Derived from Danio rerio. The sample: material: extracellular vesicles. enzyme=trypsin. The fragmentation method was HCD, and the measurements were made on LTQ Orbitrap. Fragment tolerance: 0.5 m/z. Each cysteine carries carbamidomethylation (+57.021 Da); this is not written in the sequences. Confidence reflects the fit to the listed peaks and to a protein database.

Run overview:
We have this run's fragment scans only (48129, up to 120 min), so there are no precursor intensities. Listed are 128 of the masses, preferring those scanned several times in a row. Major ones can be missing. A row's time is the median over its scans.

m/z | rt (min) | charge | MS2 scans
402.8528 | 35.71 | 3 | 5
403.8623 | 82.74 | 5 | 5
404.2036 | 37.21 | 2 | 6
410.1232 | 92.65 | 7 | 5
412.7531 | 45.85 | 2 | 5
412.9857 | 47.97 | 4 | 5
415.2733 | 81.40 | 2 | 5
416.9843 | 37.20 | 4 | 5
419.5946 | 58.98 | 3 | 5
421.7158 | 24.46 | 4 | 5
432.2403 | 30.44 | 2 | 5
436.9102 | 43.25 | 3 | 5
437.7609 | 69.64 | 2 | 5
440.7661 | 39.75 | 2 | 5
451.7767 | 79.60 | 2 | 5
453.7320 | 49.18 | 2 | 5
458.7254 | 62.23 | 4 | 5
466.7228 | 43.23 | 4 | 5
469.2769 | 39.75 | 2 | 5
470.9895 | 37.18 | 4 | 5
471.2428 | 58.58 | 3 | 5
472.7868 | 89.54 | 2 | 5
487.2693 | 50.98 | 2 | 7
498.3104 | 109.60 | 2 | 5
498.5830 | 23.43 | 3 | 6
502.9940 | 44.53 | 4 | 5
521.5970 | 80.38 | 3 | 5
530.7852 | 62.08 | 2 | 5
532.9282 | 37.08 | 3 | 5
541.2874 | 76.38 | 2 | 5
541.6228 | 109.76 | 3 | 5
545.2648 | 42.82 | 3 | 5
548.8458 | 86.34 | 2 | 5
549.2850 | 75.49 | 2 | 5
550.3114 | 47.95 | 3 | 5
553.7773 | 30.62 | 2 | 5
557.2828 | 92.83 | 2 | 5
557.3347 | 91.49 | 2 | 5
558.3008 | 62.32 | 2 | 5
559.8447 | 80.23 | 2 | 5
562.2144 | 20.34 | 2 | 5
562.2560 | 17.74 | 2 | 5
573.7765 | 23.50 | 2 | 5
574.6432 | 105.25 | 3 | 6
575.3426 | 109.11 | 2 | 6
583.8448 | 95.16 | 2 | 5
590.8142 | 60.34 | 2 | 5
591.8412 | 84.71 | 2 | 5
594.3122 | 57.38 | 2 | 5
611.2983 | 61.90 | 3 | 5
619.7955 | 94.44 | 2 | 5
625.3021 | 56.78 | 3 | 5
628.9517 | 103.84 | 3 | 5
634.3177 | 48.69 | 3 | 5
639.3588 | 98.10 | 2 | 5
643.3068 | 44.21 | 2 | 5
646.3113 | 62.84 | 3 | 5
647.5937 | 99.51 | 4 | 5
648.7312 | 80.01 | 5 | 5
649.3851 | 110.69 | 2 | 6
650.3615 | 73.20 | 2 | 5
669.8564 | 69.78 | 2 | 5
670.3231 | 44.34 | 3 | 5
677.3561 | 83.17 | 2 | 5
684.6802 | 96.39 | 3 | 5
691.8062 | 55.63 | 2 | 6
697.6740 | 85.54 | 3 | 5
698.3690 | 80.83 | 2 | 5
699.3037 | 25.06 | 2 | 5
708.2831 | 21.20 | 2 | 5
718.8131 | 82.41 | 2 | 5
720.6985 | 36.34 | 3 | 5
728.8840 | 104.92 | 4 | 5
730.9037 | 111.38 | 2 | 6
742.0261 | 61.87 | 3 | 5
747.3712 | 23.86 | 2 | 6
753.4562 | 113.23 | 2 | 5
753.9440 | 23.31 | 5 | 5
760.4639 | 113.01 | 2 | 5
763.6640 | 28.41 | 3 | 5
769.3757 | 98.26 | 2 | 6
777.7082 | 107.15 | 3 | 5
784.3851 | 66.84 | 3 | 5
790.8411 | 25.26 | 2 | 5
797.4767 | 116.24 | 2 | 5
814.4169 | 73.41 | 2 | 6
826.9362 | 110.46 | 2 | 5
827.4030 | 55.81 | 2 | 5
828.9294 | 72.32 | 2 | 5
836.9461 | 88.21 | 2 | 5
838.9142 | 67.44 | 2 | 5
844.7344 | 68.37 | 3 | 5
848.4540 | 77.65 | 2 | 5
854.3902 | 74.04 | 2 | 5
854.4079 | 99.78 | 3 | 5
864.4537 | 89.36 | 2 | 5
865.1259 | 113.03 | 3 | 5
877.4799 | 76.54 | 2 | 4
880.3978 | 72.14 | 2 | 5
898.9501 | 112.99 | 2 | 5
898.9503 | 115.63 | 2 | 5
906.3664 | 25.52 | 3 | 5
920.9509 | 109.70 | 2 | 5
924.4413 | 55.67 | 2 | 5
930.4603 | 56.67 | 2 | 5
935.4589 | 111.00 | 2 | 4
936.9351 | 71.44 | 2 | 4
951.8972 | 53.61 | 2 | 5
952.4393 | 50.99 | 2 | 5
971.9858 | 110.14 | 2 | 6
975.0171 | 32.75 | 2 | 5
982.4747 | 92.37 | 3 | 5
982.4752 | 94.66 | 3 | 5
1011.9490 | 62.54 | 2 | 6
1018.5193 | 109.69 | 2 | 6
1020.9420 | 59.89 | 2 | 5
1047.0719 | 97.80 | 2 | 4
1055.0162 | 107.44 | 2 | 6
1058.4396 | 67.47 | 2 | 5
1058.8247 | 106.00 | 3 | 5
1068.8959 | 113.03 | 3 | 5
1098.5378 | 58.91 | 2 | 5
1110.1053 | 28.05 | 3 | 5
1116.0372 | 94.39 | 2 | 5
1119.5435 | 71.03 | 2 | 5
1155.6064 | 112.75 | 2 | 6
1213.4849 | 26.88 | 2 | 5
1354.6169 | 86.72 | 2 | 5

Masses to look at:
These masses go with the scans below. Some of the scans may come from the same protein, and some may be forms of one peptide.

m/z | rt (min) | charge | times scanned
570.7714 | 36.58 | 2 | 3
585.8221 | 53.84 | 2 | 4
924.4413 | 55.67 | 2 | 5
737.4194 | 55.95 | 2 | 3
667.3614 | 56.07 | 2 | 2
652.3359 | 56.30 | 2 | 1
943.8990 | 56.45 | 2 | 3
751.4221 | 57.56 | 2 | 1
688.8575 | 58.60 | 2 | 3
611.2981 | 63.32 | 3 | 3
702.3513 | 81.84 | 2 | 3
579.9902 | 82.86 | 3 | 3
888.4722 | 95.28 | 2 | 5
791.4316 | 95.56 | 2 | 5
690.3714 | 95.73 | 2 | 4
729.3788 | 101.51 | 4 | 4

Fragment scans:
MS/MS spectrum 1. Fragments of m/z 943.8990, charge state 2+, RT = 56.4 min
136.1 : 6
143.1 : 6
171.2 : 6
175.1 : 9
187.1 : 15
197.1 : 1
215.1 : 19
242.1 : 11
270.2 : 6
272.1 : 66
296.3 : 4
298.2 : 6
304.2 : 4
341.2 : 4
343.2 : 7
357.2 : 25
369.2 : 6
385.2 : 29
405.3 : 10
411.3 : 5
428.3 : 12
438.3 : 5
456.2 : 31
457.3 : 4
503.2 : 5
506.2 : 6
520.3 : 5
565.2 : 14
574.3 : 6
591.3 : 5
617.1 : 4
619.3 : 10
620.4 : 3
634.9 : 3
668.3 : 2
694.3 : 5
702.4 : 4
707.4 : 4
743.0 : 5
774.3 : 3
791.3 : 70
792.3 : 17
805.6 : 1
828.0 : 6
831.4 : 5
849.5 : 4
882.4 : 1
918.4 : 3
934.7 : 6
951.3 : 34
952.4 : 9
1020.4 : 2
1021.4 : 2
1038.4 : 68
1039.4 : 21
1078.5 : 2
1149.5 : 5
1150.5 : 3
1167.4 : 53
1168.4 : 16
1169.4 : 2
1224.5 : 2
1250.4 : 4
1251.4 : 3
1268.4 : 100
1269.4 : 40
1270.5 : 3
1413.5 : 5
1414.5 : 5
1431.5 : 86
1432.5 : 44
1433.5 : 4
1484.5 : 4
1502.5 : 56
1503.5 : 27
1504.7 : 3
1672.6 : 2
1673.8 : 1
Top hit: DVGLAYTESCPECTER
How sure: high, 99%
Source protein: a variant or close relative of Vitellogenin 1 (vtg1, Q1LWN2)
Peaks accounted for:
- Y immonium, 136.1
- y1, 175.1
- a2, 187.1
- b2-H2O, 197.1
- b2, 215.1
- b3, 272.1
- y2, 304.2
- a4, 357.2
- b4, 385.2
- y3, 405.3
- a5, 428.3
- b5-H2O, 438.3
- b5, 456.2
- b5 iso1, 457.3
- y4, 565.2
- a6, 591.3
- b6, 619.3
- b6 iso1, 620.4
- y10++, 634.9
- y5, 694.3
- b7-H2O, 702.4
- y6-NH3, 774.3
- y6, 791.3
- y6 iso1, 792.3
- b8-H2O, 831.4
- b8, 849.5
- b9-H2O, 918.4
- y7, 951.3
- y7 iso1, 952.4
- y8-H2O, 1020.4
- y8, 1038.4
- y8 iso1, 1039.4
- b10-H2O, 1078.5
- y9-H2O, 1149.5
- y9-H2O iso1, 1150.5
- y9, 1167.4
- y9 iso1, 1168.4
- y10-H2O, 1250.4
- y10, 1268.4
- y10 iso1, 1269.4
- y11-H2O, 1413.5
- y11, 1431.5
- y11 iso1, 1432.5
- y12-H2O, 1484.5
- y12, 1502.5
- y12 iso1, 1503.5
- y14, 1672.6

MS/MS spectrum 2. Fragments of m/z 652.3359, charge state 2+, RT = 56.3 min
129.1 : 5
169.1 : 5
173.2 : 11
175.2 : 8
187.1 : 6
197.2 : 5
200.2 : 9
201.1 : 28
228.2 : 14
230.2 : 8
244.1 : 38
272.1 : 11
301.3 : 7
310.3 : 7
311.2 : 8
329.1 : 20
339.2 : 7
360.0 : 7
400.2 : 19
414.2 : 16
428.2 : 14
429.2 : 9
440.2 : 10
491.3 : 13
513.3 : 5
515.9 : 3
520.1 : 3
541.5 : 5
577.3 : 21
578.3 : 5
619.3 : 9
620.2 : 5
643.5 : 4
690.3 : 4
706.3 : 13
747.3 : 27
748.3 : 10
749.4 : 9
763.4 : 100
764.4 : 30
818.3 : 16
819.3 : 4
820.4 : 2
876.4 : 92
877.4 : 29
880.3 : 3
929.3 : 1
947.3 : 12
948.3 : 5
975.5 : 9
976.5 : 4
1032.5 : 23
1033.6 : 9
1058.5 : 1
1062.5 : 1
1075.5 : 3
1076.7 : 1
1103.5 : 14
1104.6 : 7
Top hit: AEAGVLGEYPAAR
How sure: high, 99%
Source protein: a variant or close relative of Vitellogenin 1 (vtg1, Q1LWN2)
Peaks accounted for:
- a2, 173.2
- y1, 175.2
- b2, 201.1
- y2-H2O, 228.2
- a3, 244.1
- b3, 272.1
- b4-H2O, 311.2
- b4, 329.1
- a5, 400.2
- y4, 414.2
- b5, 428.2
- a6, 513.3
- b6, 541.5
- y5, 577.3
- y5 iso1, 578.3
- parent-H2O++, 643.5
- y6, 706.3
- y7, 763.4
- y7 iso1, 764.4
- y8, 876.4
- y8 iso1, 877.4
- y9, 975.5
- y9 iso1, 976.5
- y10, 1032.5
- y10 iso1, 1033.6
- b11, 1058.5
- y11, 1103.5
- y11 iso1, 1104.6

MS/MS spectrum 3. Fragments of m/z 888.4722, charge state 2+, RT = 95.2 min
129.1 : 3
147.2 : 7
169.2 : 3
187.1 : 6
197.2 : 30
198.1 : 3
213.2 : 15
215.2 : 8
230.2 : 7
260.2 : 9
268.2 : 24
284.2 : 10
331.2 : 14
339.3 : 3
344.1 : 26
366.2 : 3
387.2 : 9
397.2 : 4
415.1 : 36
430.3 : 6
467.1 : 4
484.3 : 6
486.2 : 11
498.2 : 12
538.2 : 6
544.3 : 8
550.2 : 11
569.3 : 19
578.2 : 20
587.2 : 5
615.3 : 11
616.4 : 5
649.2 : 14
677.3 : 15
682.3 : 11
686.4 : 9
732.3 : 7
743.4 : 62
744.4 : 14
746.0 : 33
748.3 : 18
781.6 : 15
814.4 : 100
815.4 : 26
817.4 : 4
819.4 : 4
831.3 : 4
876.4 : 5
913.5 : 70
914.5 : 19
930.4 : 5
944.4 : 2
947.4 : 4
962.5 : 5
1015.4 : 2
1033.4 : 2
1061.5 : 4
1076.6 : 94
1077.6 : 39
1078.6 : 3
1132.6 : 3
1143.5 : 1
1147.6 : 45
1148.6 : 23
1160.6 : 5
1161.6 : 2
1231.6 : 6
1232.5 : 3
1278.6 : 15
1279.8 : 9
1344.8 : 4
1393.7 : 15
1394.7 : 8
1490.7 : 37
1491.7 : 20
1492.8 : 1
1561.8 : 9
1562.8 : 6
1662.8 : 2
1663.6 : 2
Top hit: ITAPDMAYVAGAANVAIK
How sure: high, 99%
Source protein: a variant or close relative of Vitellogenin 1 (vtg1, Q1LWN2)
Peaks accounted for:
- y1-H2O, 129.1
- y1, 147.2
- a2, 187.1
- b2-H2O, 197.2
- b2, 215.2
- y2, 260.2
- b3-H2O, 268.2
- y3, 331.2
- b4-NH3, 366.2
- y4, 430.3
- b5, 498.2
- y5, 544.3
- y6, 615.3
- y6 iso1, 616.4
- b7-H2O, 682.3
- y7, 686.4
- y8, 743.4
- y8 iso1, 744.4
- y15++, 746.0
- y16++, 781.6
- y9, 814.4
- y9 iso1, 815.4
- y10, 913.5
- y10 iso1, 914.5
- b9-H2O, 944.4
- b9, 962.5
- b10-H2O, 1015.4
- b10, 1033.4
- y11, 1076.6
- y11 iso1, 1077.6
- b12-H2O, 1143.5
- y12, 1147.6
- y12 iso1, 1148.6
- y13, 1278.6
- y13 iso1, 1279.8
- y14, 1393.7
- y14 iso1, 1394.7
- y15, 1490.7
- y15 iso1, 1491.7
- y16, 1561.8
- y16 iso1, 1562.8
- y17, 1662.8
- y17 iso1, 1663.6

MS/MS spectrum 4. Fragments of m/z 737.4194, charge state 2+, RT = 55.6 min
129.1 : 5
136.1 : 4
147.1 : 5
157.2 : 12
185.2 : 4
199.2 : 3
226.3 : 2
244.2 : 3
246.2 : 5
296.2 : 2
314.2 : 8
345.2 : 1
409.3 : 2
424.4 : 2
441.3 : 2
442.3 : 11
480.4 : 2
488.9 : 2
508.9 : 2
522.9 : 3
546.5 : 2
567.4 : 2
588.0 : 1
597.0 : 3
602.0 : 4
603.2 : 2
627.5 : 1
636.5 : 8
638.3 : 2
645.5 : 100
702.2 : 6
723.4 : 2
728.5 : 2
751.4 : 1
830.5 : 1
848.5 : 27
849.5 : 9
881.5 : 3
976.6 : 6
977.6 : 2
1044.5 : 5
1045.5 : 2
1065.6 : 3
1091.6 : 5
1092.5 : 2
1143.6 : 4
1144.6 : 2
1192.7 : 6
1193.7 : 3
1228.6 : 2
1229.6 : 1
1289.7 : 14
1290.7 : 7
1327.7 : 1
Top hit: ALPTDKPLASAYVK
How sure: high, 99%
Source protein: a variant or close relative of Vitellogenin 1 (vtg1, Q1LWN2)
Peaks accounted for:
- y1-H2O, 129.1
- Y immonium, 136.1
- y1, 147.1
- a2, 157.2
- b2, 185.2
- y2, 246.2
- y11++, 597.0
- y12-H2O++, 636.5
- y6, 638.3
- y12++, 645.5
- y13++, 702.2
- b7, 723.4
- parent-H2O++, 728.5
- y8-H2O, 830.5
- y8, 848.5
- y8 iso1, 849.5
- b11, 1065.6
- y10, 1091.6
- y10 iso1, 1092.5
- y11, 1192.7
- y11 iso1, 1193.7
- b12, 1228.6
- b12 iso1, 1229.6
- y12, 1289.7
- y12 iso1, 1290.7

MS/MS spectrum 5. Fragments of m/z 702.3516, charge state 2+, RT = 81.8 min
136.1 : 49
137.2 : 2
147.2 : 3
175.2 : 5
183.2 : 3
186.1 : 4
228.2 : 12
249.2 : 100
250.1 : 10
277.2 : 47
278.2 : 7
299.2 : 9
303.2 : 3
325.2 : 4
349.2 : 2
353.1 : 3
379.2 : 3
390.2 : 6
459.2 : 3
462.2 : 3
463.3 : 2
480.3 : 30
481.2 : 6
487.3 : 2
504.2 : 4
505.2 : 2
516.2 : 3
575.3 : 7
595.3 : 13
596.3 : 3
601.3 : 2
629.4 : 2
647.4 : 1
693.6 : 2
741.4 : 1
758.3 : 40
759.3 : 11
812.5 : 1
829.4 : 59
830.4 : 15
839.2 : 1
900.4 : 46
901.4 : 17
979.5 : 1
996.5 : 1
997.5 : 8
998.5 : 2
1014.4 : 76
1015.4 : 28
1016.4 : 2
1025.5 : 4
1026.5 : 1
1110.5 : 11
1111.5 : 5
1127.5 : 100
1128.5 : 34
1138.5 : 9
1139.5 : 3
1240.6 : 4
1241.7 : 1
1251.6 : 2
Top hit: YILNAAYDTGFR
How sure: high, 99%
Source protein: a variant or close relative of Vitellogenin 1 (vtg1, Q1LWN2)
Peaks accounted for:
- y1, 175.2
- a2, 249.2
- b2, 277.2
- y3, 379.2
- b3, 390.2
- y4-H2O, 462.2
- y4, 480.3
- y4 iso1, 481.2
- b4-NH3, 487.3
- b4, 504.2
- b5, 575.3
- y5, 595.3
- y5 iso1, 596.3
- y6, 758.3
- y6 iso1, 759.3
- y7, 829.4
- y7 iso1, 830.4
- y8, 900.4
- y8 iso1, 901.4
- y9-H2O, 996.5
- y9, 1014.4
- y9 iso1, 1015.4
- b9, 1025.5
- b9 iso1, 1026.5
- y10-NH3, 1110.5
- y10-NH3 iso1, 1111.5
- y10, 1127.5
- y10 iso1, 1128.5
- y11, 1240.6
- y11 iso1, 1241.7

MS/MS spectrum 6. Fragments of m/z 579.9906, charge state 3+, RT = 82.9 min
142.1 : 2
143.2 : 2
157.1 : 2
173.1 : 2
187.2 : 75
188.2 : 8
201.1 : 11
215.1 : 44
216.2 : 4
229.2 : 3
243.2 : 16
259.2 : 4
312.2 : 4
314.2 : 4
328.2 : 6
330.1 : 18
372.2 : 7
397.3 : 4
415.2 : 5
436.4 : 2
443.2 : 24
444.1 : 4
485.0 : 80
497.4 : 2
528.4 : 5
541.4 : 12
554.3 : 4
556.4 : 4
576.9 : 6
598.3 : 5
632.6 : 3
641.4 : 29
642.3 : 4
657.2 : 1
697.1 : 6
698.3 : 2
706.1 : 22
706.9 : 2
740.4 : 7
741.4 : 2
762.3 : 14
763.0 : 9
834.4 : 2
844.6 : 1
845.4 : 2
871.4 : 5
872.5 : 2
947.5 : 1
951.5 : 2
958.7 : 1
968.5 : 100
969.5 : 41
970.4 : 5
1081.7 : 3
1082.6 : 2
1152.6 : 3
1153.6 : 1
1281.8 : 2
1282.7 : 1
Top hit: TIIEEAIPMVSGPKPR
How sure: high, 99%
Source protein: a variant or close relative of Vitellogenin 1 (vtg1, Q1LWN2)
Peaks accounted for:
- y1-H2O, 157.1
- a2, 187.2
- y3++, 201.1
- b2, 215.1
- b3, 328.2
- y8++, 436.4
- y9++, 485.0
- y4, 497.4
- y10++, 541.4
- y5, 554.3
- y11++, 576.9
- y6 or y12++, 641.4
- y13++, 706.1
- y7, 740.4
- y7 iso1, 741.4
- y14++, 762.3
- y8, 871.4
- y8 iso1, 872.5
- y9-NH3, 951.5
- y9, 968.5
- y9 iso1, 969.5
- y10, 1081.7
- y10 iso1, 1082.6
- y11, 1152.6
- y11 iso1, 1153.6

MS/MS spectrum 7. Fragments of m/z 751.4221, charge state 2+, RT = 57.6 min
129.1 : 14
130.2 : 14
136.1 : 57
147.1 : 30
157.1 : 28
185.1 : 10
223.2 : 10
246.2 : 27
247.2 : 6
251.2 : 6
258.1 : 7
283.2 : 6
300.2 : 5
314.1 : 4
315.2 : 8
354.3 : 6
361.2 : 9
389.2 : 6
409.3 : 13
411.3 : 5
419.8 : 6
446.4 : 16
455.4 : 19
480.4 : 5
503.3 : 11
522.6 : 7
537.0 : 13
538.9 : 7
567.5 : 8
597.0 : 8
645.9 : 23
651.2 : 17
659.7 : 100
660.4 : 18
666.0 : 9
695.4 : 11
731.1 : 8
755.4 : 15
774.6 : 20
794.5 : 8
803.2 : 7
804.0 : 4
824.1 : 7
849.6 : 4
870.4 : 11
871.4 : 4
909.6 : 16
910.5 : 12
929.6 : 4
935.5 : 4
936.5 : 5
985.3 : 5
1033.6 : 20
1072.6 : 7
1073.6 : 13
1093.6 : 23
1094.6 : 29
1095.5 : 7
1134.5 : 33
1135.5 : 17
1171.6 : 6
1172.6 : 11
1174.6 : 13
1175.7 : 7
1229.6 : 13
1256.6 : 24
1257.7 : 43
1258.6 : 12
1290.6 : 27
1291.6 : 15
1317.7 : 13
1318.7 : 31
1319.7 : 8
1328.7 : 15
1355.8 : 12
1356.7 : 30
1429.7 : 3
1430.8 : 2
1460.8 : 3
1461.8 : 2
Top hit: ALPTDRPLASAYVK
How sure: high, 99%
Source protein: a variant or close relative of Vitellogenin 1 (vtg1, Q1LWN2)
Peaks accounted for:
- y1-H2O, 129.1
- y1-NH3, 130.2
- Y immonium, 136.1
- y1, 147.1
- a2, 157.1
- b2, 185.1
- y2, 246.2
- y3, 409.3
- y5, 567.5
- y12++, 659.7
- b9, 935.5
- b11, 1093.6
- b12, 1256.6
- y12, 1317.7
- b13, 1355.8

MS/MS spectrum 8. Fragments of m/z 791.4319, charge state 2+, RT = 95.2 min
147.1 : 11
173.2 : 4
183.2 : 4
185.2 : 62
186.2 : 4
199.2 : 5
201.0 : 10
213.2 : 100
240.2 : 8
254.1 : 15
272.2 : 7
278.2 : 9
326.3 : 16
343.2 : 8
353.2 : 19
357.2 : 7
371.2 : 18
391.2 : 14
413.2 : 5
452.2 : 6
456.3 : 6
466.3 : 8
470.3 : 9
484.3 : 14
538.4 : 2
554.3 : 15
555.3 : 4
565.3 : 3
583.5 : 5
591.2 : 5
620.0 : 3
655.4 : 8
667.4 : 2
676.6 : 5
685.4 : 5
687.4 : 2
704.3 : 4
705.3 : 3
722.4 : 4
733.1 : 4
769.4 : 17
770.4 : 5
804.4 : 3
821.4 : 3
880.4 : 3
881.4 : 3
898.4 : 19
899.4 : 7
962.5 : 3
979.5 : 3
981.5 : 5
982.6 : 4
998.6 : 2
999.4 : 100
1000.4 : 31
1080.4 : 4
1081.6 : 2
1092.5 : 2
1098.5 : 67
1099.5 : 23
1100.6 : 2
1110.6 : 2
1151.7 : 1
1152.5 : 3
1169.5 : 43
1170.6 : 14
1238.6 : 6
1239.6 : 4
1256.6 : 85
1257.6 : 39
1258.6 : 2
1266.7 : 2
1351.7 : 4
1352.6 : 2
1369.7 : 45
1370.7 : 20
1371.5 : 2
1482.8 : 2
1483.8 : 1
Top hit: VLLSAVTENTYLMK
How sure: high, 99%
Source protein: a variant or close relative of Vitellogenin 1 (vtg1, Q1LWN2)
Peaks accounted for:
- y1, 147.1
- a2, 185.2
- b2, 213.2
- y2, 278.2
- b3, 326.3
- y3, 391.2
- b4, 413.2
- a5, 456.3
- b5-H2O, 466.3
- b5, 484.3
- y4, 554.3
- b6-H2O, 565.3
- b6, 583.5
- y5, 655.4
- b7-NH3, 667.4
- y12++, 685.4
- y6, 769.4
- y6 iso1, 770.4
- y7-H2O, 880.4
- y7, 898.4
- y7 iso1, 899.4
- y8-H2O, 981.5
- y8, 999.4
- y8 iso1, 1000.4
- y9-H2O, 1080.4
- y9, 1098.5
- y9 iso1, 1099.5
- y10-NH3, 1152.5
- y10, 1169.5
- y10 iso1, 1170.6
- y11-H2O, 1238.6
- y11, 1256.6
- y11 iso1, 1257.6
- y12-H2O, 1351.7
- y12, 1369.7
- y12 iso1, 1370.7
- y13, 1482.8
- y13 iso1, 1483.8

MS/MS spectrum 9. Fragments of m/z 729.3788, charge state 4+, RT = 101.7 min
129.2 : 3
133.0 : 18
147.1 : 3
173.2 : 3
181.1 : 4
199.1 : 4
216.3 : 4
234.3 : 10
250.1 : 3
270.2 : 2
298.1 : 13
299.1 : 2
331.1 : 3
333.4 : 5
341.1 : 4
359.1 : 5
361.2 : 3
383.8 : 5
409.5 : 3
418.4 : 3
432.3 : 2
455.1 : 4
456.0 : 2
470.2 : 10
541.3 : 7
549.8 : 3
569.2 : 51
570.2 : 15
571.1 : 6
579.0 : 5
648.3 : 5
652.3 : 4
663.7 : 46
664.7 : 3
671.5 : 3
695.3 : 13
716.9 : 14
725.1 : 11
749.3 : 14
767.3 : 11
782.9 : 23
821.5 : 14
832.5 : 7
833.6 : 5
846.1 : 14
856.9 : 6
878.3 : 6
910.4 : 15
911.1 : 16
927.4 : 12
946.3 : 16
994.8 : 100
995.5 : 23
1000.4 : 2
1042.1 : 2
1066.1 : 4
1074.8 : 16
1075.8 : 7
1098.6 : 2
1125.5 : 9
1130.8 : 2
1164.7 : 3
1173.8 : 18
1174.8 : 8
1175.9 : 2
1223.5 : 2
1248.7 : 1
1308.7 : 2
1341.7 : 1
Top hit: HCTAVPTCPAELLRPIHEIATEAISK
How sure: high, 99%
Source protein: a variant or close relative of Vitellogenin 1 (vtg1, Q1LWN2)
Peaks accounted for:
- y1-H2O, 129.2
- y1, 147.1
- y2, 234.3
- b2, 298.1
- y4, 418.4
- b4, 470.2
- y10++, 549.8
- b5, 569.2
- b5 iso1, 570.2
- y6, 648.3
- y18+++, 663.7
- b18+++, 695.3
- b13-H2O++ or y19+++, 716.9
- parent-H2O++++, 725.1
- b7-H2O, 749.3
- b7, 767.3
- y21+++, 782.9
- y8, 832.5
- y15++, 846.1
- y16++, 910.4
- b8, 927.4
- y17++, 946.3
- y18++, 994.8
- y19++, 1074.8
- y10, 1098.6
- y21-H2O++, 1164.7
- y21++, 1173.8
- y12, 1308.7

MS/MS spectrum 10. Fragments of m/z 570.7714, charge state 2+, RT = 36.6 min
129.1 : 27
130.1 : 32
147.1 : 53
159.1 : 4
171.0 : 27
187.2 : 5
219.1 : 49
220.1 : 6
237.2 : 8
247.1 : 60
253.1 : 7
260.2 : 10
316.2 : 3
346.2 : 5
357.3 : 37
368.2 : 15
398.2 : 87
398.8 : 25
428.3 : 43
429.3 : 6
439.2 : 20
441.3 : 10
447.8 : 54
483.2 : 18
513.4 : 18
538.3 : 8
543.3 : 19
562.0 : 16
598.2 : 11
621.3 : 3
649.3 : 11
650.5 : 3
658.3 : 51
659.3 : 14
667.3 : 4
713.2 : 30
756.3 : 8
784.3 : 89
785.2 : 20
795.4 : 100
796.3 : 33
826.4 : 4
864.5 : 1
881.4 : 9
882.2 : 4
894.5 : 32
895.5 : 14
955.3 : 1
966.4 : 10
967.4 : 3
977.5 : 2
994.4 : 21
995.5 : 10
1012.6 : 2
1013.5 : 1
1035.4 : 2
Top hit: DMVHDDAPLK
How sure: high, 99%
Source protein: a variant or close relative of Vitellogenin 1 (vtg1, Q1LWN2)
Peaks accounted for:
- y1-H2O, 129.1
- y1-NH3, 130.1
- y1, 147.1
- a2, 219.1
- b2, 247.1
- y2, 260.2
- b3, 346.2
- y3, 357.3
- y7++, 398.2
- y4, 428.3
- y4 iso1, 429.3
- b8++, 441.3
- y8++, 447.8
- b4, 483.2
- y9++, 513.4
- y5, 543.3
- parent-H2O++, 562.0
- b5, 598.2
- y6, 658.3
- y6 iso1, 659.3
- b6, 713.2
- a7, 756.3
- b7, 784.3
- b7 iso1, 785.2
- y7, 795.4
- y7 iso1, 796.3
- b8, 881.4
- b8 iso1, 882.2
- y8, 894.5
- y8 iso1, 895.5
- a9, 966.4
- b9, 994.4
- b9 iso1, 995.5

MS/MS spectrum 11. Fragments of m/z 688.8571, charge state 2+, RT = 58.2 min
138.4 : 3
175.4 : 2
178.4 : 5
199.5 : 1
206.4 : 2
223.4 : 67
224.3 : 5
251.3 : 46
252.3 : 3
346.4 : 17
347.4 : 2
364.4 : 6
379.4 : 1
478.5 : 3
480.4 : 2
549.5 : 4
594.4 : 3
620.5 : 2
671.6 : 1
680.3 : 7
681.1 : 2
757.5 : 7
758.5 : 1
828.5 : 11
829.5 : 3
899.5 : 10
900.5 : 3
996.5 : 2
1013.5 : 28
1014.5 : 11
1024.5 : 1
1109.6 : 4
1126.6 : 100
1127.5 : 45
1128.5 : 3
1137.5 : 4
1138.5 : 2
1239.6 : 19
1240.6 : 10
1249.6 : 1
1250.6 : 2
Top hit: HILNAAYNTGFR
How sure: high, 99%
Source protein: a variant or close relative of Vitellogenin 1 (vtg1, Q1LWN2)
Peaks accounted for:
- a2, 223.4
- b2, 251.3
- b3-H2O, 346.4
- b3, 364.4
- y3, 379.4
- b4, 478.5
- y4, 480.4
- b5, 549.5
- y5, 594.4
- y6, 757.5
- y6 iso1, 758.5
- y7, 828.5
- y7 iso1, 829.5
- y8, 899.5
- y8 iso1, 900.5
- y9-NH3, 996.5
- y9, 1013.5
- y9 iso1, 1014.5
- y10-NH3, 1109.6
- y10, 1126.6
- y10 iso1, 1127.5
- y11, 1239.6
- y11 iso1, 1240.6

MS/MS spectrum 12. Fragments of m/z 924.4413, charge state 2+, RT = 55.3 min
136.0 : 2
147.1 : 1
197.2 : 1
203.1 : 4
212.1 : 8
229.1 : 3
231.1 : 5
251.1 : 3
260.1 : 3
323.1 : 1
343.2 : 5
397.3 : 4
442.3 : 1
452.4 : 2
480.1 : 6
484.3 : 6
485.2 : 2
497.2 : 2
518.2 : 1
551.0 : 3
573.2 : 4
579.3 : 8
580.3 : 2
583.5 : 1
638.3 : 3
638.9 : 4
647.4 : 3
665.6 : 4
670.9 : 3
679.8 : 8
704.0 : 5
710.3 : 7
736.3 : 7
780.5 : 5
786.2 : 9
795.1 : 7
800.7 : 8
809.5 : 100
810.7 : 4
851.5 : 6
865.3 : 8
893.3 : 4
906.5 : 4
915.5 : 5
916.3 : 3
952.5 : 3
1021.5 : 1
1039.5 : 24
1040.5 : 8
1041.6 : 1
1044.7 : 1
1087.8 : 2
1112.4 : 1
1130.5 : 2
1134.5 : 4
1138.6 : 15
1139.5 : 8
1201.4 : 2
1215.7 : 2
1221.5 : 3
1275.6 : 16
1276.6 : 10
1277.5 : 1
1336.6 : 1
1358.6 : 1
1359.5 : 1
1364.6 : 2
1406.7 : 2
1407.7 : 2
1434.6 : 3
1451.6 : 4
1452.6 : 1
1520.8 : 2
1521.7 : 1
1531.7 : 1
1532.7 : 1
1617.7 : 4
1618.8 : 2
Top hit: TEPNMHVSSFAYSHIK
How sure: high, 99%
Source protein: a variant or close relative of Vitellogenin 1 (vtg1, Q1LWN2)
Peaks accounted for:
- y1, 147.1
- a2, 203.1
- b2, 231.1
- y2, 260.1
- y3, 397.3
- y4, 484.3
- y4 iso1, 485.2
- b5, 573.2
- y11++, 638.3
- y5, 647.4
- y12++, 704.0
- b6, 710.3
- y14++, 809.5
- parent-H2O++, 915.5
- y8, 952.5
- y9-H2O, 1021.5
- y9, 1039.5
- y9 iso1, 1040.5
- b10, 1130.5
- y10, 1138.6
- y10 iso1, 1139.5
- b11, 1201.4
- y11, 1275.6
- y11 iso1, 1276.6
- b12, 1364.6
- y12, 1406.7
- y12 iso1, 1407.7
- b13-NH3, 1434.6
- b13, 1451.6
- b13 iso1, 1452.6
- y14, 1617.7
- y14 iso1, 1618.8

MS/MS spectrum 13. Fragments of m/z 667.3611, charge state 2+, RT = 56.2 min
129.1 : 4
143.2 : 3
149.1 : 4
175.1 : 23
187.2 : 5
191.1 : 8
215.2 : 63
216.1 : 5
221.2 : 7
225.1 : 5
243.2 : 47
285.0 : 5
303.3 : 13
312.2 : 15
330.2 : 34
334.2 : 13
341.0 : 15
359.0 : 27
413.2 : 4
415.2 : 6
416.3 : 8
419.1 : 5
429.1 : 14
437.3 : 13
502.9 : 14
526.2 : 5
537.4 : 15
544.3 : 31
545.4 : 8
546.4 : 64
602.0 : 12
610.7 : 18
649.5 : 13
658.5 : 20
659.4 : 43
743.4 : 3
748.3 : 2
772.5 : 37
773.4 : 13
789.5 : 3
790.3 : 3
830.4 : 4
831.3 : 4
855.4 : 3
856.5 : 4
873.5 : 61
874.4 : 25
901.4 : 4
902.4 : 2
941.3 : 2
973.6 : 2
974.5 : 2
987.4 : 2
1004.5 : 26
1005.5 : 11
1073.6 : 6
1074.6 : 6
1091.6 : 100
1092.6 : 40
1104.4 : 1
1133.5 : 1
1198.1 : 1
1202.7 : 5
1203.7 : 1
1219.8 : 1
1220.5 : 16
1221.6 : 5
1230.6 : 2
Top hit: LESMTLDQLKR
How sure: high, 99%
Source protein: a variant or close relative of Vitellogenin 1 (vtg1, Q1LWN2)
Peaks accounted for:
- y1, 175.1
- a2, 215.2
- b2-H2O, 225.1
- b2, 243.2
- y2, 303.3
- b3-H2O, 312.2
- b3, 330.2
- y3, 416.3
- y7++, 437.3
- y8++, 502.9
- y9-H2O++, 537.4
- y4, 544.3
- y4 iso1, 545.4
- y9++, 546.4
- y10-H2O++, 602.0
- y10++, 610.7
- parent-H2O++, 658.5
- y5, 659.4
- y6, 772.5
- y6 iso1, 773.4
- b7, 790.3
- y7-H2O, 855.4
- y7-NH3, 856.5
- y7, 873.5
- y7 iso1, 874.4
- b8-NH3, 901.4
- b8-NH3 iso1, 902.4
- y8-NH3, 987.4
- y8, 1004.5
- y8 iso1, 1005.5
- y9-H2O, 1073.6
- y9, 1091.6
- y9 iso1, 1092.6
- y10-H2O, 1202.7
- y10-H2O iso1, 1203.7
- y10, 1220.5
- y10 iso1, 1221.6

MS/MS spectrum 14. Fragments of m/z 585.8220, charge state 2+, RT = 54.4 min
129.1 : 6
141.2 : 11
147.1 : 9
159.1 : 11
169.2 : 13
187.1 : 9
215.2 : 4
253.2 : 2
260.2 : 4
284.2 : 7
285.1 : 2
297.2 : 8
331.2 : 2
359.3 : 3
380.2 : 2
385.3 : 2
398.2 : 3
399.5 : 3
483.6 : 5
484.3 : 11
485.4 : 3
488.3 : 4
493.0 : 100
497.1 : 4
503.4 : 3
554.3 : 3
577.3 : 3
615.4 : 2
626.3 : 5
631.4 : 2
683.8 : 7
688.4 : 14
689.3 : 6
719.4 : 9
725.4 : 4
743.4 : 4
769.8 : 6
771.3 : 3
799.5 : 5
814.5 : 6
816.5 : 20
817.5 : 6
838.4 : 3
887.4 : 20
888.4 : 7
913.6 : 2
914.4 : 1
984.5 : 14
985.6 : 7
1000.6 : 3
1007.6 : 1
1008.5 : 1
Top hit: DAPAQTVEVLK
How sure: high, 99%
Source protein: a variant or close relative of Vitellogenin 1 (vtg1, Q1LWN2)
Peaks accounted for:
- y1-H2O, 129.1
- y1, 147.1
- a2, 159.1
- b2-H2O, 169.2
- b2, 187.1
- y2, 260.2
- b3, 284.2
- y3, 359.3
- y4, 488.3
- y9++, 493.0
- y6, 688.4
- y6 iso1, 689.3
- y7-NH3, 799.5
- y7, 816.5
- y7 iso1, 817.5
- y8, 887.4
- y8 iso1, 888.4
- y9, 984.5
- y9 iso1, 985.6
- b10-NH3, 1007.6

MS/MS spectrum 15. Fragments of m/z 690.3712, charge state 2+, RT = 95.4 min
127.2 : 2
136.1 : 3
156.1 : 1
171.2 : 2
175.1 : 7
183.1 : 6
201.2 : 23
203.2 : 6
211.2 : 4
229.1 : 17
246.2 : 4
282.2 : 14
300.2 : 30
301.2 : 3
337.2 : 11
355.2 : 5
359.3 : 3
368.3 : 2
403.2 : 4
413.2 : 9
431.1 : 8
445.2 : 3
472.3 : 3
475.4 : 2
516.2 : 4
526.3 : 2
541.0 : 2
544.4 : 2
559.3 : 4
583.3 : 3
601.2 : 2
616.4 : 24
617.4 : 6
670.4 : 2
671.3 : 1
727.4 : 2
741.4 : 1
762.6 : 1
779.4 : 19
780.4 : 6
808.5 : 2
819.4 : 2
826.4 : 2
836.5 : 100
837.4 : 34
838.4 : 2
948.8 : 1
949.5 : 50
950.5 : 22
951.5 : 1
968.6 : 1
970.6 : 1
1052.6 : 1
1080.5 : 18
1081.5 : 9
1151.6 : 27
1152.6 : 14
Top hit: EVAMLGYGSLIAR
How sure: high, 99%
Source protein: a variant or close relative of Vitellogenin 1 (vtg1, Q1LWN2)
Peaks accounted for:
- Y immonium, 136.1
- y1, 175.1
- a2, 201.2
- b2-H2O, 211.2
- b2, 229.1
- y2, 246.2
- b3-H2O, 282.2
- b3, 300.2
- y3, 359.3
- a4, 403.2
- b4-H2O, 413.2
- b4, 431.1
- y4, 472.3
- y9++, 475.4
- a5, 516.2
- y10++, 541.0
- b5, 544.4
- y5, 559.3
- b6-H2O, 583.3
- y6, 616.4
- y6 iso1, 617.4
- y7, 779.4
- y7 iso1, 780.4
- y8, 836.5
- y8 iso1, 837.4
- y9, 949.5
- y9 iso1, 950.5
- y10, 1080.5
- y10 iso1, 1081.5
- y11, 1151.6
- y11 iso1, 1152.6

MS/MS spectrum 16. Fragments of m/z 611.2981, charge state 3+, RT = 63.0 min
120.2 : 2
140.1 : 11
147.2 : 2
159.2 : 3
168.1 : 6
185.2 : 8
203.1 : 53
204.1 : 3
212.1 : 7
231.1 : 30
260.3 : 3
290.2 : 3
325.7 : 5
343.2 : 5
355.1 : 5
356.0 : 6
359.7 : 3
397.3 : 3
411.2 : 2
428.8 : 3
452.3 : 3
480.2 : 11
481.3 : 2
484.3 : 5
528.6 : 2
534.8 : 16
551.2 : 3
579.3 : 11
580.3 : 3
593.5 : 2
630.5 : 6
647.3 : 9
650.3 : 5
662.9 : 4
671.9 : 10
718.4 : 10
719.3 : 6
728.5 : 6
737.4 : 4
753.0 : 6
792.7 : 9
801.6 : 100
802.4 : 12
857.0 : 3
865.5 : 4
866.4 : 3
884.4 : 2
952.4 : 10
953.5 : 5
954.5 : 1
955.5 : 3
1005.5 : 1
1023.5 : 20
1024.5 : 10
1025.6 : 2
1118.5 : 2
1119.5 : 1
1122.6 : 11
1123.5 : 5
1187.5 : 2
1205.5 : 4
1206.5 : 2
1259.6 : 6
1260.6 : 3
Top hit: TEPNMHVASFAYSHIK
How sure: high, 99%
Source protein: a variant or close relative of Vitellogenin 1 (vtg1, Q1LWN2)
Peaks accounted for:
- F immonium, 120.2
- y1, 147.2
- a2, 203.1
- b2, 231.1
- y2, 260.3
- y6++, 359.7
- y3, 397.3
- y14+++, 534.8
- y5, 647.3
- y6, 718.4
- y6 iso1, 719.3
- y13++, 753.0
- y14-H2O++, 792.7
- y14++, 801.6
- y15-H2O++, 857.0
- y7, 865.5
- y8, 952.4
- y8 iso1, 953.5
- y9, 1023.5
- y9 iso1, 1024.5
- y10, 1122.6
- y10 iso1, 1123.5
- y11, 1259.6
- y11 iso1, 1260.6

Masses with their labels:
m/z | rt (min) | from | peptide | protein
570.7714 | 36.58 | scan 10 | DMVHDDAPLK | a variant or close relative of vtg1
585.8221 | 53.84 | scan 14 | DAPAQTVEVLK | a variant or close relative of vtg1
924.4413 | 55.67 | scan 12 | TEPNMHVSSFAYSHIK | a variant or close relative of vtg1
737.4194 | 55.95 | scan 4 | ALPTDKPLASAYVK | a variant or close relative of vtg1
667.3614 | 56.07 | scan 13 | LESMTLDQLKR | a variant or close relative of vtg1
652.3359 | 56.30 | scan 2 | AEAGVLGEYPAAR | a variant or close relative of vtg1
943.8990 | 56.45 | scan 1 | DVGLAYTESCPECTER | a variant or close relative of vtg1
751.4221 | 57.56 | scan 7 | ALPTDRPLASAYVK | a variant or close relative of vtg1
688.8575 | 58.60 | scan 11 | HILNAAYNTGFR | a variant or close relative of vtg1
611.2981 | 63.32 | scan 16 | TEPNMHVASFAYSHIK | a variant or close relative of vtg1
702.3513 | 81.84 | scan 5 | YILNAAYDTGFR | a variant or close relative of vtg1
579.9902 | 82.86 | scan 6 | TIIEEAIPMVSGPKPR | a variant or close relative of vtg1
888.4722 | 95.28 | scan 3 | ITAPDMAYVAGAANVAIK | a variant or close relative of vtg1
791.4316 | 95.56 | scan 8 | VLLSAVTENTYLMK | a variant or close relative of vtg1
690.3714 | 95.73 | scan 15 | EVAMLGYGSLIAR | a variant or close relative of vtg1
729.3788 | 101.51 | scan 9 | HCTAVPTCPAELLRPIHEIATEAISK | a variant or close relative of vtg1

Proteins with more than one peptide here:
- Scans 1, 2, 3, 4, 5, 6, 7, 8, 9, 10, 11, 12, 13, 14, 15 and 16: 16 peptides of Vitellogenin 1 (vtg1, Q1LWN2) or of its close relatives.